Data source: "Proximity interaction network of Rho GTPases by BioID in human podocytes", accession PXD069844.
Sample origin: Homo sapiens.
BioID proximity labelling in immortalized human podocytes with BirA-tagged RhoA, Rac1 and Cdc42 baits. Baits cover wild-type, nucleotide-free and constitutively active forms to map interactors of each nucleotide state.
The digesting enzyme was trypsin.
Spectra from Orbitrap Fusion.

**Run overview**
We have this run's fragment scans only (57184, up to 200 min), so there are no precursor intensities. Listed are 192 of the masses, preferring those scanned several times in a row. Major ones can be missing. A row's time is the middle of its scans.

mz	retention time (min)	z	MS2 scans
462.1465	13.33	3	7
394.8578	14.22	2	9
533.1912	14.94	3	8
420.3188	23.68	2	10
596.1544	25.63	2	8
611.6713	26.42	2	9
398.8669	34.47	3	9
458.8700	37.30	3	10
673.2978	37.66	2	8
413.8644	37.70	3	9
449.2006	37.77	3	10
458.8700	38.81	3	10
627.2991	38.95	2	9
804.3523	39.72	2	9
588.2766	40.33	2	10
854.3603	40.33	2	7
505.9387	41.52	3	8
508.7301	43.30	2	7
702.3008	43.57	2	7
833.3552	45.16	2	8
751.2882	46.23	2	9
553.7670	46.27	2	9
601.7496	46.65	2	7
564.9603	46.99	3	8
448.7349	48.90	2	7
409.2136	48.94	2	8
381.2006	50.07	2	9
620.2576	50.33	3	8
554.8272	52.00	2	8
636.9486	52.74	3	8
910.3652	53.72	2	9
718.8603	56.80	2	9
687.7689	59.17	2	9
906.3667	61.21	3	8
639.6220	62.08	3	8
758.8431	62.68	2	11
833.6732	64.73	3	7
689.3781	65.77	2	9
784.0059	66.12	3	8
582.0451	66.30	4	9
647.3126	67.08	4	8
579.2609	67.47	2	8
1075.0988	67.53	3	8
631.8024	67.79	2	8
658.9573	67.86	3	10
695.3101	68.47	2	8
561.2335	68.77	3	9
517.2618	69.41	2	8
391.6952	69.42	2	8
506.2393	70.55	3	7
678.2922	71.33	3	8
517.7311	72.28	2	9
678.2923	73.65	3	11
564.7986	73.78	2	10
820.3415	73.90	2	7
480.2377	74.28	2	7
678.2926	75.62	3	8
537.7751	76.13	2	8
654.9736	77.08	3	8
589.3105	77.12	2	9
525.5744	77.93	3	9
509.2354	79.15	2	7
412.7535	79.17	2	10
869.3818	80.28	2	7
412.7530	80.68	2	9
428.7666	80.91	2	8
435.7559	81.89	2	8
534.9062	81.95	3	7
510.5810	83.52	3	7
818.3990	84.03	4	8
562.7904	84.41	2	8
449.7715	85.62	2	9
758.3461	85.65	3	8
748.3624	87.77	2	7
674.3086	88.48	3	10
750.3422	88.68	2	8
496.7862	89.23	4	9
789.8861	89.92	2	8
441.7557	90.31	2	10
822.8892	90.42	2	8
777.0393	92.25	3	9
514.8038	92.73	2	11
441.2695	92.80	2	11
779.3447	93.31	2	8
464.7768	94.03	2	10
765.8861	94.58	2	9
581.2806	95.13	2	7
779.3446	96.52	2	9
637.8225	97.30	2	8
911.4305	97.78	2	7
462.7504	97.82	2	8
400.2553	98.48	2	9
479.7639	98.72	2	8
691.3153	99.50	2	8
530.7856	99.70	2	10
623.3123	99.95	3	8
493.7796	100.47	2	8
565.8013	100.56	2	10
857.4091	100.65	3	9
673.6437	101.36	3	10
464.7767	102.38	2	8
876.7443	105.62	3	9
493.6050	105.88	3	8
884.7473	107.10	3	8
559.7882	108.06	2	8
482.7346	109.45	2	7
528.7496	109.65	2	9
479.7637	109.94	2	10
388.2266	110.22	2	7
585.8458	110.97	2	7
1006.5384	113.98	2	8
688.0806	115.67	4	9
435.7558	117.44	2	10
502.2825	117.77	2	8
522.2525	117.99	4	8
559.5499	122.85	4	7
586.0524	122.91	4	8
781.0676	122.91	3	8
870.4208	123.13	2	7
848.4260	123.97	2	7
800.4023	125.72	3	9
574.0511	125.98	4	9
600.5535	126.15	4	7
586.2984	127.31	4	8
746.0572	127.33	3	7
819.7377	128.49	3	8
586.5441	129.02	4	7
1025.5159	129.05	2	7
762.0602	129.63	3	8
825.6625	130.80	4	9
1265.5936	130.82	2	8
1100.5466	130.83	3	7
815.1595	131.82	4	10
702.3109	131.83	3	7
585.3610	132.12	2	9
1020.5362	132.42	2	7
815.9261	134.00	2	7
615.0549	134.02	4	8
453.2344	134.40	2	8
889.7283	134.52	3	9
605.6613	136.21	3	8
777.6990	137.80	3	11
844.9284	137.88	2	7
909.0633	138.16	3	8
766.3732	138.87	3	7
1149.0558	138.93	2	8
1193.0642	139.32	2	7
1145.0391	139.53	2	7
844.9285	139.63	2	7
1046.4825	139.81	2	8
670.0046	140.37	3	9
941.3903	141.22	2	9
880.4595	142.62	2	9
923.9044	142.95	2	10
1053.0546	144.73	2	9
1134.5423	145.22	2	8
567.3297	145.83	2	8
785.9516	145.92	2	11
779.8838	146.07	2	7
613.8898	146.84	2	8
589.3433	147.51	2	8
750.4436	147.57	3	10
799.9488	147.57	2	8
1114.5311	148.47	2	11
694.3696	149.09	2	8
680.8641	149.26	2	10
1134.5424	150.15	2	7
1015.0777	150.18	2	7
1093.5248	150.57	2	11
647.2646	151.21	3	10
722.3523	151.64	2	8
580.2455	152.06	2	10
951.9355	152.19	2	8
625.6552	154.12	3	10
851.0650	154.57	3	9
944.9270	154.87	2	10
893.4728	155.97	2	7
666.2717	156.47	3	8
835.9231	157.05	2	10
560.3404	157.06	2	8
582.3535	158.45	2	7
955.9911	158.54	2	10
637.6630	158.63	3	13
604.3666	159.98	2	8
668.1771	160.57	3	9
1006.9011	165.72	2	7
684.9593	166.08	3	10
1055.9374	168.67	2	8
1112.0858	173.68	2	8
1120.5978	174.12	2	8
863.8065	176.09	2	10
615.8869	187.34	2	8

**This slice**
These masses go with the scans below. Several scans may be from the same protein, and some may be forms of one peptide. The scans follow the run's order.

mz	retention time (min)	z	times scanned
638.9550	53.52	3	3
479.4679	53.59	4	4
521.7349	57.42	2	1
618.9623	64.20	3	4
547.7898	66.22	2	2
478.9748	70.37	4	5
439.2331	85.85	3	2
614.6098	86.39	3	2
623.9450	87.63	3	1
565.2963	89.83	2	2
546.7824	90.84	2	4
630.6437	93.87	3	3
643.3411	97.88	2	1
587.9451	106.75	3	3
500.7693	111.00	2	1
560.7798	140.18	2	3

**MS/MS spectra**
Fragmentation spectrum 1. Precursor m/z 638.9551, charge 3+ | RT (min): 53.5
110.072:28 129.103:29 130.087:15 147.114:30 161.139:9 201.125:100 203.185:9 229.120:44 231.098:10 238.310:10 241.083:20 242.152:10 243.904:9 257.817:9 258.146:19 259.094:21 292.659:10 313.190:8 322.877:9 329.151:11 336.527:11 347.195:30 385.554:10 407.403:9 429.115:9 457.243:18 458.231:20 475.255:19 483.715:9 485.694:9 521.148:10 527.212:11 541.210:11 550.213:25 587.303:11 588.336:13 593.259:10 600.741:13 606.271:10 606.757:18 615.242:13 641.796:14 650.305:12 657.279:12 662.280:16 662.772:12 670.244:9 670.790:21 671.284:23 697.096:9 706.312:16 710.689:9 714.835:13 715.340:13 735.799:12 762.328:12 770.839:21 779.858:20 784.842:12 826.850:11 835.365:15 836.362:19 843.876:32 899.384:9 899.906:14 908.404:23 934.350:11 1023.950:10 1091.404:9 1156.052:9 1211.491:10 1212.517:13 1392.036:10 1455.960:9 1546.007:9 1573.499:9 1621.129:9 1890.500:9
Assigned peaks: y1 +K = 147.114; y3 +AE = 347.195; y4 +Q = 475.255; y5 +L = 588.336; y11^2 = 714.835; y13^2 +EE = 843.876; y14^2 +E = 908.404; b2 +VE = 229.120; b12^2 = 784.842; y1-H2O = 129.103; y1-NH3 = 130.087; y2-H2O = 258.146; y4-H2O = 457.243; y4-NH3 = 458.231; y10-NH3^2 = 641.796; y12-NH3^2 = 770.839; y13-NH3^2 = 835.365; a2 = 201.125; int(EE-CO) = 231.098; int(EE-H2O) = 241.083; int(LQ) = 242.152; int(EE) = 259.094; int(LQA) = 313.190; immonium H = 110.072; y11^2 M+1 = 715.340
Rank 1: VEEEEERC(cm)QHLQAEK, probability 99%

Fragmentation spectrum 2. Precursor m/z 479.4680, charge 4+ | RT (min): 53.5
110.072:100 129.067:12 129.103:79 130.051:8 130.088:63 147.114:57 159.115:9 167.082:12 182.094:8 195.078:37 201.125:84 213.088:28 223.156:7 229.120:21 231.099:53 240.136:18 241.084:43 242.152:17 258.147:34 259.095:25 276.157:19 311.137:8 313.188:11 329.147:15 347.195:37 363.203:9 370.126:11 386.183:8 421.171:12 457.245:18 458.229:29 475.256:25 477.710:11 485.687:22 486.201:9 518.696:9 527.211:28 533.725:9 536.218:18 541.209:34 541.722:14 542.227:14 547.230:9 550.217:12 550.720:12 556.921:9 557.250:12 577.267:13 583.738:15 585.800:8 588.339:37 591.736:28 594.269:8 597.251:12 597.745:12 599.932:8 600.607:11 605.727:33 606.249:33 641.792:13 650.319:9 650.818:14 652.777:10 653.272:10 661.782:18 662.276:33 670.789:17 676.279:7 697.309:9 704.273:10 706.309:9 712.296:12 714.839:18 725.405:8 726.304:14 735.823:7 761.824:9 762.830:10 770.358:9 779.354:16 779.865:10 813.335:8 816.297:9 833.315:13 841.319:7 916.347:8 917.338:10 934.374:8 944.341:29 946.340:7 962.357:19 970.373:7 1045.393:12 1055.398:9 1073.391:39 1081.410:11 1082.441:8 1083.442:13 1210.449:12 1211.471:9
The same neutral mass as scan 1, at another charge and at about the same time. Recurring here: scan 1's b2, y1, y3, y4, y5 and y11^2.
Assigned peaks: y1 +K = 147.114; y2 +E = 276.157; y3 +A = 347.195; y4 +Q = 475.256; y5 +L = 588.339; y6 +H = 725.405; y6^2 = 363.203; y9^2 +RC(cm)Q = 585.800; y10^2 +E = 650.319; y11^2 +E = 714.839; y12^2 +E = 779.354; b2 +VE = 229.120; y1-H2O = 129.103; y1-NH3 = 130.088; y2-H2O = 258.147; y4-H2O = 457.245; y4-NH3 = 458.229; y10-NH3^2 = 641.792; y12-H2O^2 = 770.358; b8-NH3 = 1045.393; b11-NH3^2 = 712.296; a2 = 201.125; int(QAE-H2O) = 311.137; int(LQA) = 313.188; int(QAE) = 329.147; immonium H = 110.072; y10^2 M+1 = 650.818
Rank 1: VEEEEERC(cm)QHLQAEK, probability 99%

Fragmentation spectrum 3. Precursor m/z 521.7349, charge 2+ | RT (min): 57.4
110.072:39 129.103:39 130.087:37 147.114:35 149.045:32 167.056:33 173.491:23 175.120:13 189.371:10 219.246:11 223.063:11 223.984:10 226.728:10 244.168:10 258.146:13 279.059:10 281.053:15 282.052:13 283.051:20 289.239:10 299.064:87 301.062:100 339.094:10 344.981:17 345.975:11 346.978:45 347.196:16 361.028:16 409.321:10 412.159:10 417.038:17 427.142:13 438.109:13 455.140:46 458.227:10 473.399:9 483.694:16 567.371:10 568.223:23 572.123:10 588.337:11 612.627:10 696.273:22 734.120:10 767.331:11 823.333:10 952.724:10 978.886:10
Against scan 2, this peptide measures about 872.39 Da lighter. The peaks in common include that scan's y1, y3 and y5.
Assigned peaks: y1 +K = 147.114; y3 +AE = 347.196; y5 +LQ = 588.337; b3 +(fo)-C(cm)QH = 455.140; b4 +L = 568.223; b5 +Q = 696.273; b6 +A = 767.331; y1-H2O = 129.103; y1-NH3 = 130.087; y2-H2O = 258.146; y4-NH3 = 458.227; b3-NH3 = 438.109; a3 = 427.142; immonium H = 110.072
Rank 1: (fo)-C(cm)QHLQAEK, probability 70% or something else, probability 30%

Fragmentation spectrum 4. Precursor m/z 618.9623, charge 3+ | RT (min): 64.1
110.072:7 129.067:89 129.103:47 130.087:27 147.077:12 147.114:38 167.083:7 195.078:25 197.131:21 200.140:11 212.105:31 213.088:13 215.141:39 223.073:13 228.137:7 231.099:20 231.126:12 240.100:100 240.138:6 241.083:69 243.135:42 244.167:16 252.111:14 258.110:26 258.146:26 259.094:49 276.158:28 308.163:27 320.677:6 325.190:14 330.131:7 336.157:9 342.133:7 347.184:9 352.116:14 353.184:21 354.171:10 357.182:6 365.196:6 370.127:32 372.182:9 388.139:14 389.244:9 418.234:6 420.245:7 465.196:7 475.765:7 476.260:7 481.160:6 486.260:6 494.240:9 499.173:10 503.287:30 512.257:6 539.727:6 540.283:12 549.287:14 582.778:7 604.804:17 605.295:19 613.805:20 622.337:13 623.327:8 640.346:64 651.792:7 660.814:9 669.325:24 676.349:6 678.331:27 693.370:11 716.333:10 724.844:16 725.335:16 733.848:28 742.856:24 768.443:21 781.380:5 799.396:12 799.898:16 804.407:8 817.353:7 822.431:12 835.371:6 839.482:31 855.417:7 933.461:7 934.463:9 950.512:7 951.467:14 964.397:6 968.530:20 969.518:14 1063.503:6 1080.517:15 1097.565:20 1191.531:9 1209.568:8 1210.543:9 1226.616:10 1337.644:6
Assigned peaks: y1 +K = 147.114; y2 +E = 276.158; y3 +L = 389.244; y4 +N = 503.287; y5 +H = 640.346; y5^2 = 320.677; y6 +K = 768.443; y7 +A = 839.482; y7^2 = 420.245; y8 +E = 968.530; y9 +E = 1097.565; y9^2 = 549.287; y10 +E = 1226.616; y10^2 = 613.805; y11^2 +E = 678.331; y12^2 +E = 742.856; y13^2 +L = 799.396; b2 +EQ = 258.110; y1-H2O = 129.103; y1-NH3 = 130.087; y2-H2O = 258.146; y4-NH3 = 486.260; y5-H2O = 622.337; y8-H2O = 950.512; y8-H2O^2 = 475.765; y9-H2O^2 = 540.283; y10-H2O^2 = 604.804; y10-NH3^2 = 605.295; y11-H2O = 1337.644; y11-H2O^2 = 669.325; y12-H2O^2 = 733.848; b2-H2O = 240.100; b2-NH3 = 241.083; b3-H2O = 353.184; b3-NH3 = 354.171; int(AK) = 200.140; int(LE-CO) = 215.141; int(NL) = 228.137; int(EE-CO) = 231.099; int(LE) = 243.135; int(HN) = 252.111; int(EE) = 259.094; int(EEA) = 330.131; int(NLE) = 357.182; int(HNL) = 365.196; int(EEE-H2O) = 370.127; int(LEE) = 372.182; int(EEE) = 388.139; int(HNLE) = 494.240; immonium H = 110.072; y13^2 M+1 = 799.898
Rank 1: EQLEEEEEAKHNLEK, probability 99%

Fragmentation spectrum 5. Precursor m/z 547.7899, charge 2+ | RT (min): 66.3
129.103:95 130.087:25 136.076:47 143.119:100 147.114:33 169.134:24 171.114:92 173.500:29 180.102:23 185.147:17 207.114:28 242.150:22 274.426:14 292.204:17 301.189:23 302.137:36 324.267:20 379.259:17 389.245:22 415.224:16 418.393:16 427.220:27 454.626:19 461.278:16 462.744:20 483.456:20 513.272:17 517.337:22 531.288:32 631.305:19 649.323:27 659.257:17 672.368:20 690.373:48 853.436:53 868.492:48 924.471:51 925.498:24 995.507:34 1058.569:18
Assigned peaks: y1 +K = 147.114; y3 +LE = 389.245; y5 +DK(cm) = 690.373; y6 +Y = 853.436; y6^2 = 427.220; y7 +A = 924.471; y7^2 = 462.744; y8 +A = 995.507; b2 +VA = 171.114; b3 +A = 242.150; y1-H2O = 129.103; y1-NH3 = 130.087; y5-H2O = 672.368; a2 = 143.119; int(DK(cm)) = 302.137; int(DK(cm)L) = 415.224; immonium Y = 136.076
Rank 1: VAAYDK(cm)LEK, probability 40% or something else, probability 60%

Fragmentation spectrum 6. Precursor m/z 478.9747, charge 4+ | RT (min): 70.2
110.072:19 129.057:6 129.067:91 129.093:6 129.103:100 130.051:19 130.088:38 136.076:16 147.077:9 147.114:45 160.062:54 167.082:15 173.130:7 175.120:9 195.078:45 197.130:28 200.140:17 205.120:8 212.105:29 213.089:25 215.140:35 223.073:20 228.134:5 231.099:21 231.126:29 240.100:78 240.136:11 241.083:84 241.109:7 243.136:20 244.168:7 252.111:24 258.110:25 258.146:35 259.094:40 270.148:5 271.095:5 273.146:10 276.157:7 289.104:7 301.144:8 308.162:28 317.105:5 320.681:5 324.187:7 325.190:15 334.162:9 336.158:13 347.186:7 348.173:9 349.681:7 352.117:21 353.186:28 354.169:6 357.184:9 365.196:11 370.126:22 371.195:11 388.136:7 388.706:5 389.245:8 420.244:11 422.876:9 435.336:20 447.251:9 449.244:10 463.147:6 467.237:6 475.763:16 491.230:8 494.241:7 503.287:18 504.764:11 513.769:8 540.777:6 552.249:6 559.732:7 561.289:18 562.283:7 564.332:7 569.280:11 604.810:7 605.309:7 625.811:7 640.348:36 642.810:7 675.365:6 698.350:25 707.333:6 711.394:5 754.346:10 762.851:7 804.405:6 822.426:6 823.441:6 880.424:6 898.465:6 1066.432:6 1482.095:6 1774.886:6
Assigned peaks: none
Rank 1: unidentified

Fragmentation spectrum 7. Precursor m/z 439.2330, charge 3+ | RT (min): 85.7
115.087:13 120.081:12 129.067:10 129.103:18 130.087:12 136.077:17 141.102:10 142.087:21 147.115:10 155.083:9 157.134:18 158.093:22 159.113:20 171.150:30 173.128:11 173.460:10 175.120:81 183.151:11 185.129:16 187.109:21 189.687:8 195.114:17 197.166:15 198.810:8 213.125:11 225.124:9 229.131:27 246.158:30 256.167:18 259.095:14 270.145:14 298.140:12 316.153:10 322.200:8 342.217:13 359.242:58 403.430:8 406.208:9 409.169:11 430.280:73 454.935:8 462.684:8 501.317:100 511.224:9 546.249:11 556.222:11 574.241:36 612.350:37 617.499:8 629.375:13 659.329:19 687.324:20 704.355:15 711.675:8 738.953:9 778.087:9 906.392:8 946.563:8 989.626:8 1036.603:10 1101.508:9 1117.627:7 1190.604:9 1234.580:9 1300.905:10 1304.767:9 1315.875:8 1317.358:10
Assigned peaks: y1 +R = 175.120; y2 +A = 246.158; y3 +L = 359.242; y4 +A = 430.280; y5 +A = 501.317; y6 +Q = 629.375; b2 +K(cm)E = 316.153; b4 +EE = 574.241; b5 +L = 687.324; y1-NH3 = 158.093; y2-NH3 = 229.131; y3-NH3 = 342.217; y6-NH3 = 612.350; b2-H2O = 298.140; a1 = 159.113; a5 = 659.329; int(AL-CO) = 157.134; int(AL) = 185.129; int(AAL) = 256.167; int(EE) = 259.095
Rank 1: K(cm)EEELQAALAR, probability 75% or something else, probability 25%

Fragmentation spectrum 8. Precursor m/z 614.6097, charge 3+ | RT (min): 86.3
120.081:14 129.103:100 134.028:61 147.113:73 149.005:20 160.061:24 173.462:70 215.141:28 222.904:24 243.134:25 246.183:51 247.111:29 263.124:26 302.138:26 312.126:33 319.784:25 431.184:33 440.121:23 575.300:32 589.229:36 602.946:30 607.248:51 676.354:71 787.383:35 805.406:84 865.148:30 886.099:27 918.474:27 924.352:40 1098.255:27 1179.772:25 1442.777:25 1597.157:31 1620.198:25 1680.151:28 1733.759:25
Assigned peaks: y1 +K = 147.113; y2 +V = 246.183; y5 +AEE = 575.300; y6 +T = 676.354; y7 +E = 805.406; y8 +L = 918.474; b5 = 607.248; b8 +VGC(cm) = 924.352; y1-H2O = 129.103; y7-H2O = 787.383; b5-H2O = 589.229; int(DSV) = 302.138
Rank 1: KM(ox)EDSVGC(cm)LETAEEVK, probability 90%

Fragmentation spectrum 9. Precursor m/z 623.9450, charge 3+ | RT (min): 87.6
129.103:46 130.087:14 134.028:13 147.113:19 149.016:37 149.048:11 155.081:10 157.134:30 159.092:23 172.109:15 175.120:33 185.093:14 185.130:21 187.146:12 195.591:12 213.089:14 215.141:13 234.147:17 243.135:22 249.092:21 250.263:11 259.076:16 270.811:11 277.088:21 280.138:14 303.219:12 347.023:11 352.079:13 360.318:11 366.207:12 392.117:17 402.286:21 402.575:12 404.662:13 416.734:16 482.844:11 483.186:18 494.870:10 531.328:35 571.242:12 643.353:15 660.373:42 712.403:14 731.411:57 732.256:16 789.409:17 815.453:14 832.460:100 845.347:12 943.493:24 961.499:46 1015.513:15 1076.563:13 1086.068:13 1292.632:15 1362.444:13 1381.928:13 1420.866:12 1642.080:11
Assigned peaks: y1 +R = 175.120; y2 +K = 303.219; y3 +V = 402.286; y4 +E = 531.328; y5 +E = 660.373; y6 +A = 731.411; y6^2 = 366.207; y7 +T = 832.460; y7^2 = 416.734; y8 +E = 961.499; y11 +GC(cm)L = 1292.632; b2 +M(ox)E = 277.088; b3 +D = 392.117; y5-NH3 = 643.353; y8-H2O = 943.493; b2-CH4SO = 213.089; b2-H2O = 259.076; b6-CH4SO = 571.242; b7-CH4SO = 732.256; b8-CH4SO = 845.347; a2 = 249.092; int(LE-CO) = 215.141; int(LE) = 243.135
Rank 1: M(ox)EDSVGC(cm)LETAEEVKR, probability 99%

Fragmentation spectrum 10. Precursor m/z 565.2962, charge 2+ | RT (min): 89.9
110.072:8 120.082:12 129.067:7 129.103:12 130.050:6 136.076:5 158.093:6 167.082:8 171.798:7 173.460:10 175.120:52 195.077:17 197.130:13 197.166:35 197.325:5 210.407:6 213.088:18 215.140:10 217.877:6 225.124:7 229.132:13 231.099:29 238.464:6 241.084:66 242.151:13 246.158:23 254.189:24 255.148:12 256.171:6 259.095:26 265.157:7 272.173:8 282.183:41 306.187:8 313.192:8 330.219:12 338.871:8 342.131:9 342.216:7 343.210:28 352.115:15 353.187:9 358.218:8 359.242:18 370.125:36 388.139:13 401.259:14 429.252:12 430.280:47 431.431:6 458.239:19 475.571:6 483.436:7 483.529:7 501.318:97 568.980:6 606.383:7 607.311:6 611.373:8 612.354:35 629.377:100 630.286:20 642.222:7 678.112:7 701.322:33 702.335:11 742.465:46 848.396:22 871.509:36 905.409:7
Assigned peaks: y1 +R = 175.120; y2 +A = 246.158; y3 +L = 359.242; y4 +A = 430.280; y5 +A = 501.318; y6 +Q = 629.377; y7 +L = 742.465; y8 +E = 871.509; b2 +EE = 259.095; b3 +E = 388.139; y1-NH3 = 158.093; y2-NH3 = 229.132; y3-NH3 = 342.216; y6-NH3 = 612.354; b2-H2O = 241.084; b3-H2O = 370.125; a2 = 231.099; int(LQ) = 242.151; int(LQA) = 313.192
Rank 1: EEELQAALAR, probability 99%

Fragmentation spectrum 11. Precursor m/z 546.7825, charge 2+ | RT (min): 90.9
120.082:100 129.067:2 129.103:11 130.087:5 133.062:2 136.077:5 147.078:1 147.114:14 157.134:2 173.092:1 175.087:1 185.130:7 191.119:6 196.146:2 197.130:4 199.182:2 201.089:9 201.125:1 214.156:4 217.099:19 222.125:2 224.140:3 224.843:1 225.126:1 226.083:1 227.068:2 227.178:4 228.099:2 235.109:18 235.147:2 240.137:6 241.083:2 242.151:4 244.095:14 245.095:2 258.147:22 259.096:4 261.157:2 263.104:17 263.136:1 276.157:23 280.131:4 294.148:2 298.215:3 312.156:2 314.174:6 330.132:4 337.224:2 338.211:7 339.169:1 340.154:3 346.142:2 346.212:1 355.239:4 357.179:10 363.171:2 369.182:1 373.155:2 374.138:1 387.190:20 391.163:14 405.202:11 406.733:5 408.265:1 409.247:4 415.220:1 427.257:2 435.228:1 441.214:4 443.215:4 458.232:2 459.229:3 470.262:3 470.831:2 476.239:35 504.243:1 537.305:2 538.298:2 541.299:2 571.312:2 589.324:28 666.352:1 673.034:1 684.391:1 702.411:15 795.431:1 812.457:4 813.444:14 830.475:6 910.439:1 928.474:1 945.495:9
Assigned peaks: y1 +K = 147.114; y2 +E = 276.157; y3 +E = 405.202; y4 +A = 476.239; y5 +L = 589.324; y6 +L = 702.411; y7 +Q = 830.475; y8 +D = 945.495; b2 +FD = 263.104; b3 +Q = 391.163; y1-H2O = 129.103; y1-NH3 = 130.087; y2-H2O = 258.147; y3-H2O = 387.190; y4-H2O = 458.232; y5-H2O = 571.312; y6-H2O = 684.391; y7-H2O = 812.457; y7-NH3 = 813.444; y7-H2O^2 = 406.733; y8-NH3 = 928.474; b2-H2O = 245.095; b3-H2O = 373.155; b3-NH3 = 374.138; a2 = 235.109; a3 = 363.171; int(LA-CO) = 157.134; int(AE-CO) = 173.092; int(LA) = 185.130; int(LL-CO) = 199.182; int(AE) = 201.089; int(QL-CO) = 214.156; int(LL) = 227.178; int(EE-H2O) = 241.083; int(QL) = 242.151; int(DQ) = 244.095; int(EE) = 259.096; int(LLA) = 298.215; int(LAE) = 314.174; int(AEE) = 330.132; int(QLL) = 355.239; int(DQL) = 357.179; int(LLAE) = 427.257; int(LAEE) = 443.215; int(DQLL) = 470.262; immonium F = 120.082
Rank 1: FDQLLAEEK, probability 99%

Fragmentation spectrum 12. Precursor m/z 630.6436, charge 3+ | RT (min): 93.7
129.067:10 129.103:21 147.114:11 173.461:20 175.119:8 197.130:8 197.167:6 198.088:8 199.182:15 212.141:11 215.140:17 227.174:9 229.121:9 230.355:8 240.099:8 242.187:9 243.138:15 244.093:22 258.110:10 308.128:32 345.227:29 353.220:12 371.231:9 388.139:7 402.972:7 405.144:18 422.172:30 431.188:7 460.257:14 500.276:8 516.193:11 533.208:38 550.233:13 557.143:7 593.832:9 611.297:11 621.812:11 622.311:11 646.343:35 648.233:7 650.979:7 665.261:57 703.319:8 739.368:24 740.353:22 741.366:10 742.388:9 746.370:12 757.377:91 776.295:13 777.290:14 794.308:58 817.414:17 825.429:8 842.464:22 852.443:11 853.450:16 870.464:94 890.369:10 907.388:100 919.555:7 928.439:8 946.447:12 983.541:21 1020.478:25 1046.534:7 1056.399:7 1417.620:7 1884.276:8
Assigned peaks: y1 +K = 147.114; y2 +C(cm) = 308.128; y3 +N = 422.172; y4 +Q = 550.233; y5 +D = 665.261; y6 +E = 794.308; y7 +L = 907.388; y8 +I = 1020.478; b2 +KL = 242.187; b3 +E = 371.231; b4 +E = 500.276; b6 +EQ = 757.377; b7 +I = 870.464; b8 +I = 983.541; y1-H2O = 129.103; y3-NH3 = 405.144; y4-NH3 = 533.208; y5-NH3 = 648.233; y6-H2O = 776.295; y7-NH3 = 890.369; y10-H2O^2 = 622.311; b3-H2O = 353.220; b6-H2O = 739.368; b6-NH3 = 740.353; b7-H2O = 852.443; a7 = 842.464; int(LE-CO) = 215.140; int(EQ-H2O) = 240.099; int(LE) = 243.138; int(DQ) = 244.093; int(EQ) = 258.110; int(EEE) = 388.139; int(EEEQ) = 516.193
Rank 1: KLEEEQIILEDQNC(cm)K, probability 99%

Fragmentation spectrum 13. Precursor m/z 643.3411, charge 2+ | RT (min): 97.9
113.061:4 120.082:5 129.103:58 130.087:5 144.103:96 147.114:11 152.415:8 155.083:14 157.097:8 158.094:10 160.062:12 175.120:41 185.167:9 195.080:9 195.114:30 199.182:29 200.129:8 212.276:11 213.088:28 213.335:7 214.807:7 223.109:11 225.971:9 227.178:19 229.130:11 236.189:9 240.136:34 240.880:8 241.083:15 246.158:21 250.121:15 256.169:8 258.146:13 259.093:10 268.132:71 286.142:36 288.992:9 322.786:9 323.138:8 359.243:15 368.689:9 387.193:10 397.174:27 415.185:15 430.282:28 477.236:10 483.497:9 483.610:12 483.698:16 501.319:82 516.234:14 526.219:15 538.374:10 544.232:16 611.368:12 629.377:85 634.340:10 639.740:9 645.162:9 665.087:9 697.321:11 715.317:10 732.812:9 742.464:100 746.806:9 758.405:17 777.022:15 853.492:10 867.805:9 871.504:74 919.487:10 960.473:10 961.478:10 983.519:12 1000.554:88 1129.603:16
Against scan 10, the neutral mass is about 156.09 Da heavier. Shared peaks include that scan's y1, y2, y3, y4, y5, y6, y7 and y8. Moved by the same mass: that scan's b2 to 415.185 (b3 here), b3 to 544.232 (b4 here).
Assigned peaks: y1 +R = 175.120; y2 +A = 246.158; y3 +L = 359.243; y4 +A = 430.282; y5 +A = 501.319; y6 +Q = 629.377; y7 +L = 742.464; y8 +E = 871.504; y9 +E = 1000.554; y10 +E = 1129.603; b1 +(fo)-K = 157.097; b2 +E = 286.142; b3 +E = 415.185; b4 +E = 544.232; y1-NH3 = 158.094; y2-NH3 = 229.130; y8-H2O = 853.492; y9-NH3 = 983.519; b2-H2O = 268.132; b3-H2O = 397.174; b4-H2O = 526.219; a1 = 129.103; a2 = 258.146; a3 = 387.193; a4 = 516.234; prec-H2O^2 = 634.340; int(EE-H2O) = 241.083; int(AAL) = 256.169; int(EE) = 259.093
Rank 1: (fo)-KEEELQAALAR, probability 85% or something else, probability 15%

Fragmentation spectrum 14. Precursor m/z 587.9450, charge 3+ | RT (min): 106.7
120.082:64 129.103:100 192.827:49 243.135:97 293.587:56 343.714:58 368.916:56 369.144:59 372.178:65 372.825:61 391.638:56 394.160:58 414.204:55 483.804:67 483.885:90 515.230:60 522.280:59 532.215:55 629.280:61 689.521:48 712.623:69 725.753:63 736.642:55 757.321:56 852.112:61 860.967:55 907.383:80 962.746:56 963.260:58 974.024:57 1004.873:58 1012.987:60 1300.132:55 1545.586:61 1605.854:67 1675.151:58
Against scan 12, the neutral mass is about 128.10 Da lighter. Recurring here: scan 12's y7. Shifted by that mass: that scan's b3 to 243.135 (b2 here), b4 to 372.178 (b3 here), b6 to 629.280 (b5 here).
Assigned peaks: y7 = 907.383; b2 +LE = 243.135; b3 +E = 372.178; b5 +EQ = 629.280; y1-H2O = 129.103; y4-H2O = 532.215
Rank 1: LEEEQIILEDQNC(cm)K, probability 90%

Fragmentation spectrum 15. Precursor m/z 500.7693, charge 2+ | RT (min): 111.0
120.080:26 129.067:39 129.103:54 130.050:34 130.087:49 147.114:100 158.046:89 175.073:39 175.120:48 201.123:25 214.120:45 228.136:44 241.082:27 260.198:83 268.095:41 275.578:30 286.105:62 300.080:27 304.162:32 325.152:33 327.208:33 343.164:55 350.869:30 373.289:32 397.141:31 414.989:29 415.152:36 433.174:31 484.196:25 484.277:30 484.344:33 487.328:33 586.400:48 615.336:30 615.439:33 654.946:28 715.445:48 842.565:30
Assigned peaks: y1 +K = 147.114; y2 +L = 260.198; y3 +I = 373.289; y4 +N = 487.328; y5 +V = 586.400; y6 +E = 715.445; b1 +(fo)-E = 158.046; b2 +Q = 286.105; b3 +E = 415.152; y1-H2O = 129.103; y1-NH3 = 130.087; b2-H2O = 268.095; b3-H2O = 397.141; a1 = 130.050; int(VN) = 214.120; int(NI) = 228.136; int(EVN-H2O) = 325.152; int(EVN) = 343.164
Rank 1: (fo)-EQEVNILK, probability 90%

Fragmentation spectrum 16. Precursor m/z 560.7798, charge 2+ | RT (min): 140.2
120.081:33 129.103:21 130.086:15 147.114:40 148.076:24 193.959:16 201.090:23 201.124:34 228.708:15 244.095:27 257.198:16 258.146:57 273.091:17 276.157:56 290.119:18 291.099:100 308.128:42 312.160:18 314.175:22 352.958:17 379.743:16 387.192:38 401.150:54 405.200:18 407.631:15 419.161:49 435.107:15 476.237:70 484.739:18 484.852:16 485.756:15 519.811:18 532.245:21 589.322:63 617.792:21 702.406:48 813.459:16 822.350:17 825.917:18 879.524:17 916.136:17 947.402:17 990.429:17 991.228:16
Relative to scan 11, this peptide measures about 27.99 Da heavier. Recurring here: that scan's y1, y2, y3, y4, y5 and y6. Shifted by that mass: scan 11's b2 to 291.099, b3 to 419.161.
Assigned peaks: y1 +K = 147.114; y2 +E = 276.157; y3 +E = 405.200; y4 +A = 476.237; y5 +L = 589.322; y6 +L = 702.406; b2 +(fo)-FD = 291.099; b3 +Q = 419.161; b4 +L = 532.245; y1-H2O = 129.103; y1-NH3 = 130.086; y2-H2O = 258.146; y3-H2O = 387.192; b2-H2O = 273.091; b3-H2O = 401.150; a1 = 148.076; int(AE) = 201.090; int(DQ) = 244.095; int(LAE) = 314.175; immonium F = 120.081
Rank 1: (fo)-FDQLLAEEK, probability 90%

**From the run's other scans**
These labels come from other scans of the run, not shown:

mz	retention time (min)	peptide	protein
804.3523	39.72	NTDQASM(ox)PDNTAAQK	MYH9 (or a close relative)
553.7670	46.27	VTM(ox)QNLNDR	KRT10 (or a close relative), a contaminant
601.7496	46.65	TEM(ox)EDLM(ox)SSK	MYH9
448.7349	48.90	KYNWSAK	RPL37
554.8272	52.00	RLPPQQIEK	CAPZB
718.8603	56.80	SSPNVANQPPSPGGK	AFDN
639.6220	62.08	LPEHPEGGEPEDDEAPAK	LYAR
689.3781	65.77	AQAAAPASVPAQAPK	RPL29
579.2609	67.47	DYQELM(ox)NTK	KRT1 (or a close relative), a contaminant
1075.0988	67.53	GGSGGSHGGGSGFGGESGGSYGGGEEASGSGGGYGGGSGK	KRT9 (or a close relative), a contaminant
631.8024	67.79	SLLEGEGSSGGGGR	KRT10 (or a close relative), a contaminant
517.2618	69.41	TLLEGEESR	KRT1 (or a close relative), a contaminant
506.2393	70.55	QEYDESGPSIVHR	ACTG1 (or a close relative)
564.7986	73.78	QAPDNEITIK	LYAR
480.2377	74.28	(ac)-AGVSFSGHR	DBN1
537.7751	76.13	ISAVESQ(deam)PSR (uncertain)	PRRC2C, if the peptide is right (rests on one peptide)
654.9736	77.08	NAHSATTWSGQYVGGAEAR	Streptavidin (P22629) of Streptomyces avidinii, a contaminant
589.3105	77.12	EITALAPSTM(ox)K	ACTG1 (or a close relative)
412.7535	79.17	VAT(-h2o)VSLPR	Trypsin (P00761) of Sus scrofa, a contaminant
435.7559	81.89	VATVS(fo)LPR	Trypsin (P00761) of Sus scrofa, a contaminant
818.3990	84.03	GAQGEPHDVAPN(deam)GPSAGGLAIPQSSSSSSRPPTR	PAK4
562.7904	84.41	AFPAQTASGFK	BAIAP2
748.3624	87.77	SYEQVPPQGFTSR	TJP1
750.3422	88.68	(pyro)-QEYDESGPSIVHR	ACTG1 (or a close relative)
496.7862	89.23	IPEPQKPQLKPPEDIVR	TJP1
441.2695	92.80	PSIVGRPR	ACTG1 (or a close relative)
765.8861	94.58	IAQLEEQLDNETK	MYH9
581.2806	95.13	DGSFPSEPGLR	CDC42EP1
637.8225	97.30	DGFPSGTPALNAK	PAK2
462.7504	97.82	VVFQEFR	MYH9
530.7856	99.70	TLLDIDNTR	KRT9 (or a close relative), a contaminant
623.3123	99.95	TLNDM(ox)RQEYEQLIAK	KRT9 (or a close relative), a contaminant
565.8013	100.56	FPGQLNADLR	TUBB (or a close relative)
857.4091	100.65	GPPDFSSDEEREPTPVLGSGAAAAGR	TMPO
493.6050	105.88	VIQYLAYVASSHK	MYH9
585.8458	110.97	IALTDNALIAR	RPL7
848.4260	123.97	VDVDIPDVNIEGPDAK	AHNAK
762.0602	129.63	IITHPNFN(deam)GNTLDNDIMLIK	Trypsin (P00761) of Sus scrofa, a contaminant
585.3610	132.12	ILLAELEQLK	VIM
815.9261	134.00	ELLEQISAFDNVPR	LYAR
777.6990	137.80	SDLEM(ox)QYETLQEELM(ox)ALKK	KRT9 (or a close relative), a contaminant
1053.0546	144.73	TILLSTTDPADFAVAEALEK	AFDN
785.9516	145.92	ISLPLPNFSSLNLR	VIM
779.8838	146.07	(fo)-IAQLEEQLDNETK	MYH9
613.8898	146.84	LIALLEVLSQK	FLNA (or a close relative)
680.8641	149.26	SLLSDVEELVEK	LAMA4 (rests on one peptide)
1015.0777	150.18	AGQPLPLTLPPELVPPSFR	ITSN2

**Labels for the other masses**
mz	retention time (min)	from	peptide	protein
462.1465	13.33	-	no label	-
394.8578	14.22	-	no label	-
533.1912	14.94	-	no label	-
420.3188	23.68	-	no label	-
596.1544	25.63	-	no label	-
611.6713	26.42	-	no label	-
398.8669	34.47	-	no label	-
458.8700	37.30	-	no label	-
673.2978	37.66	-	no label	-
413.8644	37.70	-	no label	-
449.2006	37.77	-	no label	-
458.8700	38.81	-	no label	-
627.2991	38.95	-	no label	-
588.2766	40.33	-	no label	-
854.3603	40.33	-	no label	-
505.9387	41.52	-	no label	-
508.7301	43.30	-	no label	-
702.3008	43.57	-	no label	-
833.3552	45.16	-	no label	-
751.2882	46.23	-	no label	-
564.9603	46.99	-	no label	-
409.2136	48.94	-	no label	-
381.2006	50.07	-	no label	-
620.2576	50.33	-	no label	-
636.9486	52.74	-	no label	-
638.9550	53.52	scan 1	VEEEEERC(cm)QHLQAEK	MYH9
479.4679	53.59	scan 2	VEEEEERC(cm)QHLQAEK	MYH9
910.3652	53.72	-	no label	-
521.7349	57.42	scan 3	(fo)-C(cm)QHLQAEK (uncertain)	MYH9, if the peptide is right
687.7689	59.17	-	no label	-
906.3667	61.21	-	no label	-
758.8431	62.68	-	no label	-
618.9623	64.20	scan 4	EQLEEEEEAKHNLEK	MYH9
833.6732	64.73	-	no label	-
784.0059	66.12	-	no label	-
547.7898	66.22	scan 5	VAAYDK(cm)LEK (only a guess)	MYH9, if the peptide is right
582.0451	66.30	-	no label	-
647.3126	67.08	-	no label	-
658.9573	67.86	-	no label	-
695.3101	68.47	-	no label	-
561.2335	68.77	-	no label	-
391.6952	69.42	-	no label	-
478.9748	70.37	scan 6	no label	-
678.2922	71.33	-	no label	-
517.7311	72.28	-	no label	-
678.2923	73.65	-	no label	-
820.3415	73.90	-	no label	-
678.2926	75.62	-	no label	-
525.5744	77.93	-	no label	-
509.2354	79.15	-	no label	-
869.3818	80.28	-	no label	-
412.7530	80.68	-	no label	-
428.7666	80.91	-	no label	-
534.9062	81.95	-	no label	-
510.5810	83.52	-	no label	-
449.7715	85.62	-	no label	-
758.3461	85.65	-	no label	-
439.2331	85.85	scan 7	K(cm)EEELQAALAR (uncertain)	MYH9 (or a close relative), if the peptide is right
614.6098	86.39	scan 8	KM(ox)EDSVGC(cm)LETAEEVK	MYH9
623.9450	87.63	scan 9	M(ox)EDSVGC(cm)LETAEEVKR	MYH9
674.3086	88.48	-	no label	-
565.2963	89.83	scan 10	EEELQAALAR	MYH9 (or a close relative)
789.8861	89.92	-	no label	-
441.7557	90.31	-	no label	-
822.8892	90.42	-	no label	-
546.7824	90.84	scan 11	FDQLLAEEK	MYH9 (or a close relative)
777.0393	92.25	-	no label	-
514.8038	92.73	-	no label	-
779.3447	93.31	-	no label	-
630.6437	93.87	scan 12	KLEEEQIILEDQNC(cm)K	MYH9
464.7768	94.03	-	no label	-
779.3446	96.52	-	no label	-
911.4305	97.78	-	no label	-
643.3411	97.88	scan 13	(fo)-KEEELQAALAR	MYH9 (or a close relative)
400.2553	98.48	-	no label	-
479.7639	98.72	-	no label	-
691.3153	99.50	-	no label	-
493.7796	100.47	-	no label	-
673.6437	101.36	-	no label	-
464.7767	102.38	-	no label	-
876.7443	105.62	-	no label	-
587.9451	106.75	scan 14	LEEEQIILEDQNC(cm)K	MYH9
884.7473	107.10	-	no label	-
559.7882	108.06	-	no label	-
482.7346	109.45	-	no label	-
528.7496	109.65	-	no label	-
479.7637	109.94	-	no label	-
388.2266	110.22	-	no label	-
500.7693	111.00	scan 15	(fo)-EQEVNILK	MYH9
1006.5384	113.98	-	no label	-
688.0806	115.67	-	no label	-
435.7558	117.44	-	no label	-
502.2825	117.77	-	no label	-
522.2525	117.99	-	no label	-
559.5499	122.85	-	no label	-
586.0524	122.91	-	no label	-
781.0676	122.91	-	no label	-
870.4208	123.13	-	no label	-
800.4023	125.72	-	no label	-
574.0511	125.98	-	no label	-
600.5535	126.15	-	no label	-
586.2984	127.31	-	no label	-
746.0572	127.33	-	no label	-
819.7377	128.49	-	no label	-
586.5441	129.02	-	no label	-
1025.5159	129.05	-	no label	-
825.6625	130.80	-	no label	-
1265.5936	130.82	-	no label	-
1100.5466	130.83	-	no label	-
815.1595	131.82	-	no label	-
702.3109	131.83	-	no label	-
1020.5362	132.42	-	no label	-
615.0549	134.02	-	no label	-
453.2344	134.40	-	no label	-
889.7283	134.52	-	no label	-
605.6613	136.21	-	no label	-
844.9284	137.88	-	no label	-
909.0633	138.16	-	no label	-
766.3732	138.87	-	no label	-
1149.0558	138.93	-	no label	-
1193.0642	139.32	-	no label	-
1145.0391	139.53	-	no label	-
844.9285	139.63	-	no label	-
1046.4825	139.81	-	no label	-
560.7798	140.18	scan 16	(fo)-FDQLLAEEK	MYH9 (or a close relative)
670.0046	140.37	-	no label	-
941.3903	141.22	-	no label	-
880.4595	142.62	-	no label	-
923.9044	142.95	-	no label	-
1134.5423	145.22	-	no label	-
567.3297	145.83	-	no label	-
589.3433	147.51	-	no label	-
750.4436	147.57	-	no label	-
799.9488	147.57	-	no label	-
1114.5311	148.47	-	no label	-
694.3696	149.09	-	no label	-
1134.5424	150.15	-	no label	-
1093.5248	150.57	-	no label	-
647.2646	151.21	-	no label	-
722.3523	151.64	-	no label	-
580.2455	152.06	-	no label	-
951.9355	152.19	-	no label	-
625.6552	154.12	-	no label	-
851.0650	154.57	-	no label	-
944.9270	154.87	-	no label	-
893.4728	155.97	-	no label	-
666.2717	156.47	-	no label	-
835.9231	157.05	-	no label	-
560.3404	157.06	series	probably a PEG-type polymer or detergent, in a series 44.026 Da apart in neutral mass	-
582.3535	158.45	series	probably a PEG-type polymer or detergent, in a series 44.026 Da apart in neutral mass	-
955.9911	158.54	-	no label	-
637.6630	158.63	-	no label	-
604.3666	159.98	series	probably a PEG-type polymer or detergent, in a series 44.026 Da apart in neutral mass	-
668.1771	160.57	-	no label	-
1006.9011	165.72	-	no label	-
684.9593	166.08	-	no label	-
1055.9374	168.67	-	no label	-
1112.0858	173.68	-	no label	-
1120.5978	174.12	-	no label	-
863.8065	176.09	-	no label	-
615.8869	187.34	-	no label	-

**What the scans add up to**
- Scans 1, 2, 4, 8, 9, 10, 11, 12, 13, 14, 15 and 16: 10 peptides of Myosin-9 (MYH9, P35579). These scans cover residues 924-938, 975-989, 1081-1091, 1166-1173, 1343-1357, 1372-1388 and 1446-1454 of its 1960 residues. 3 of the peptides could also come from a close relative. Scans 3, 5 and 7 may belong here too.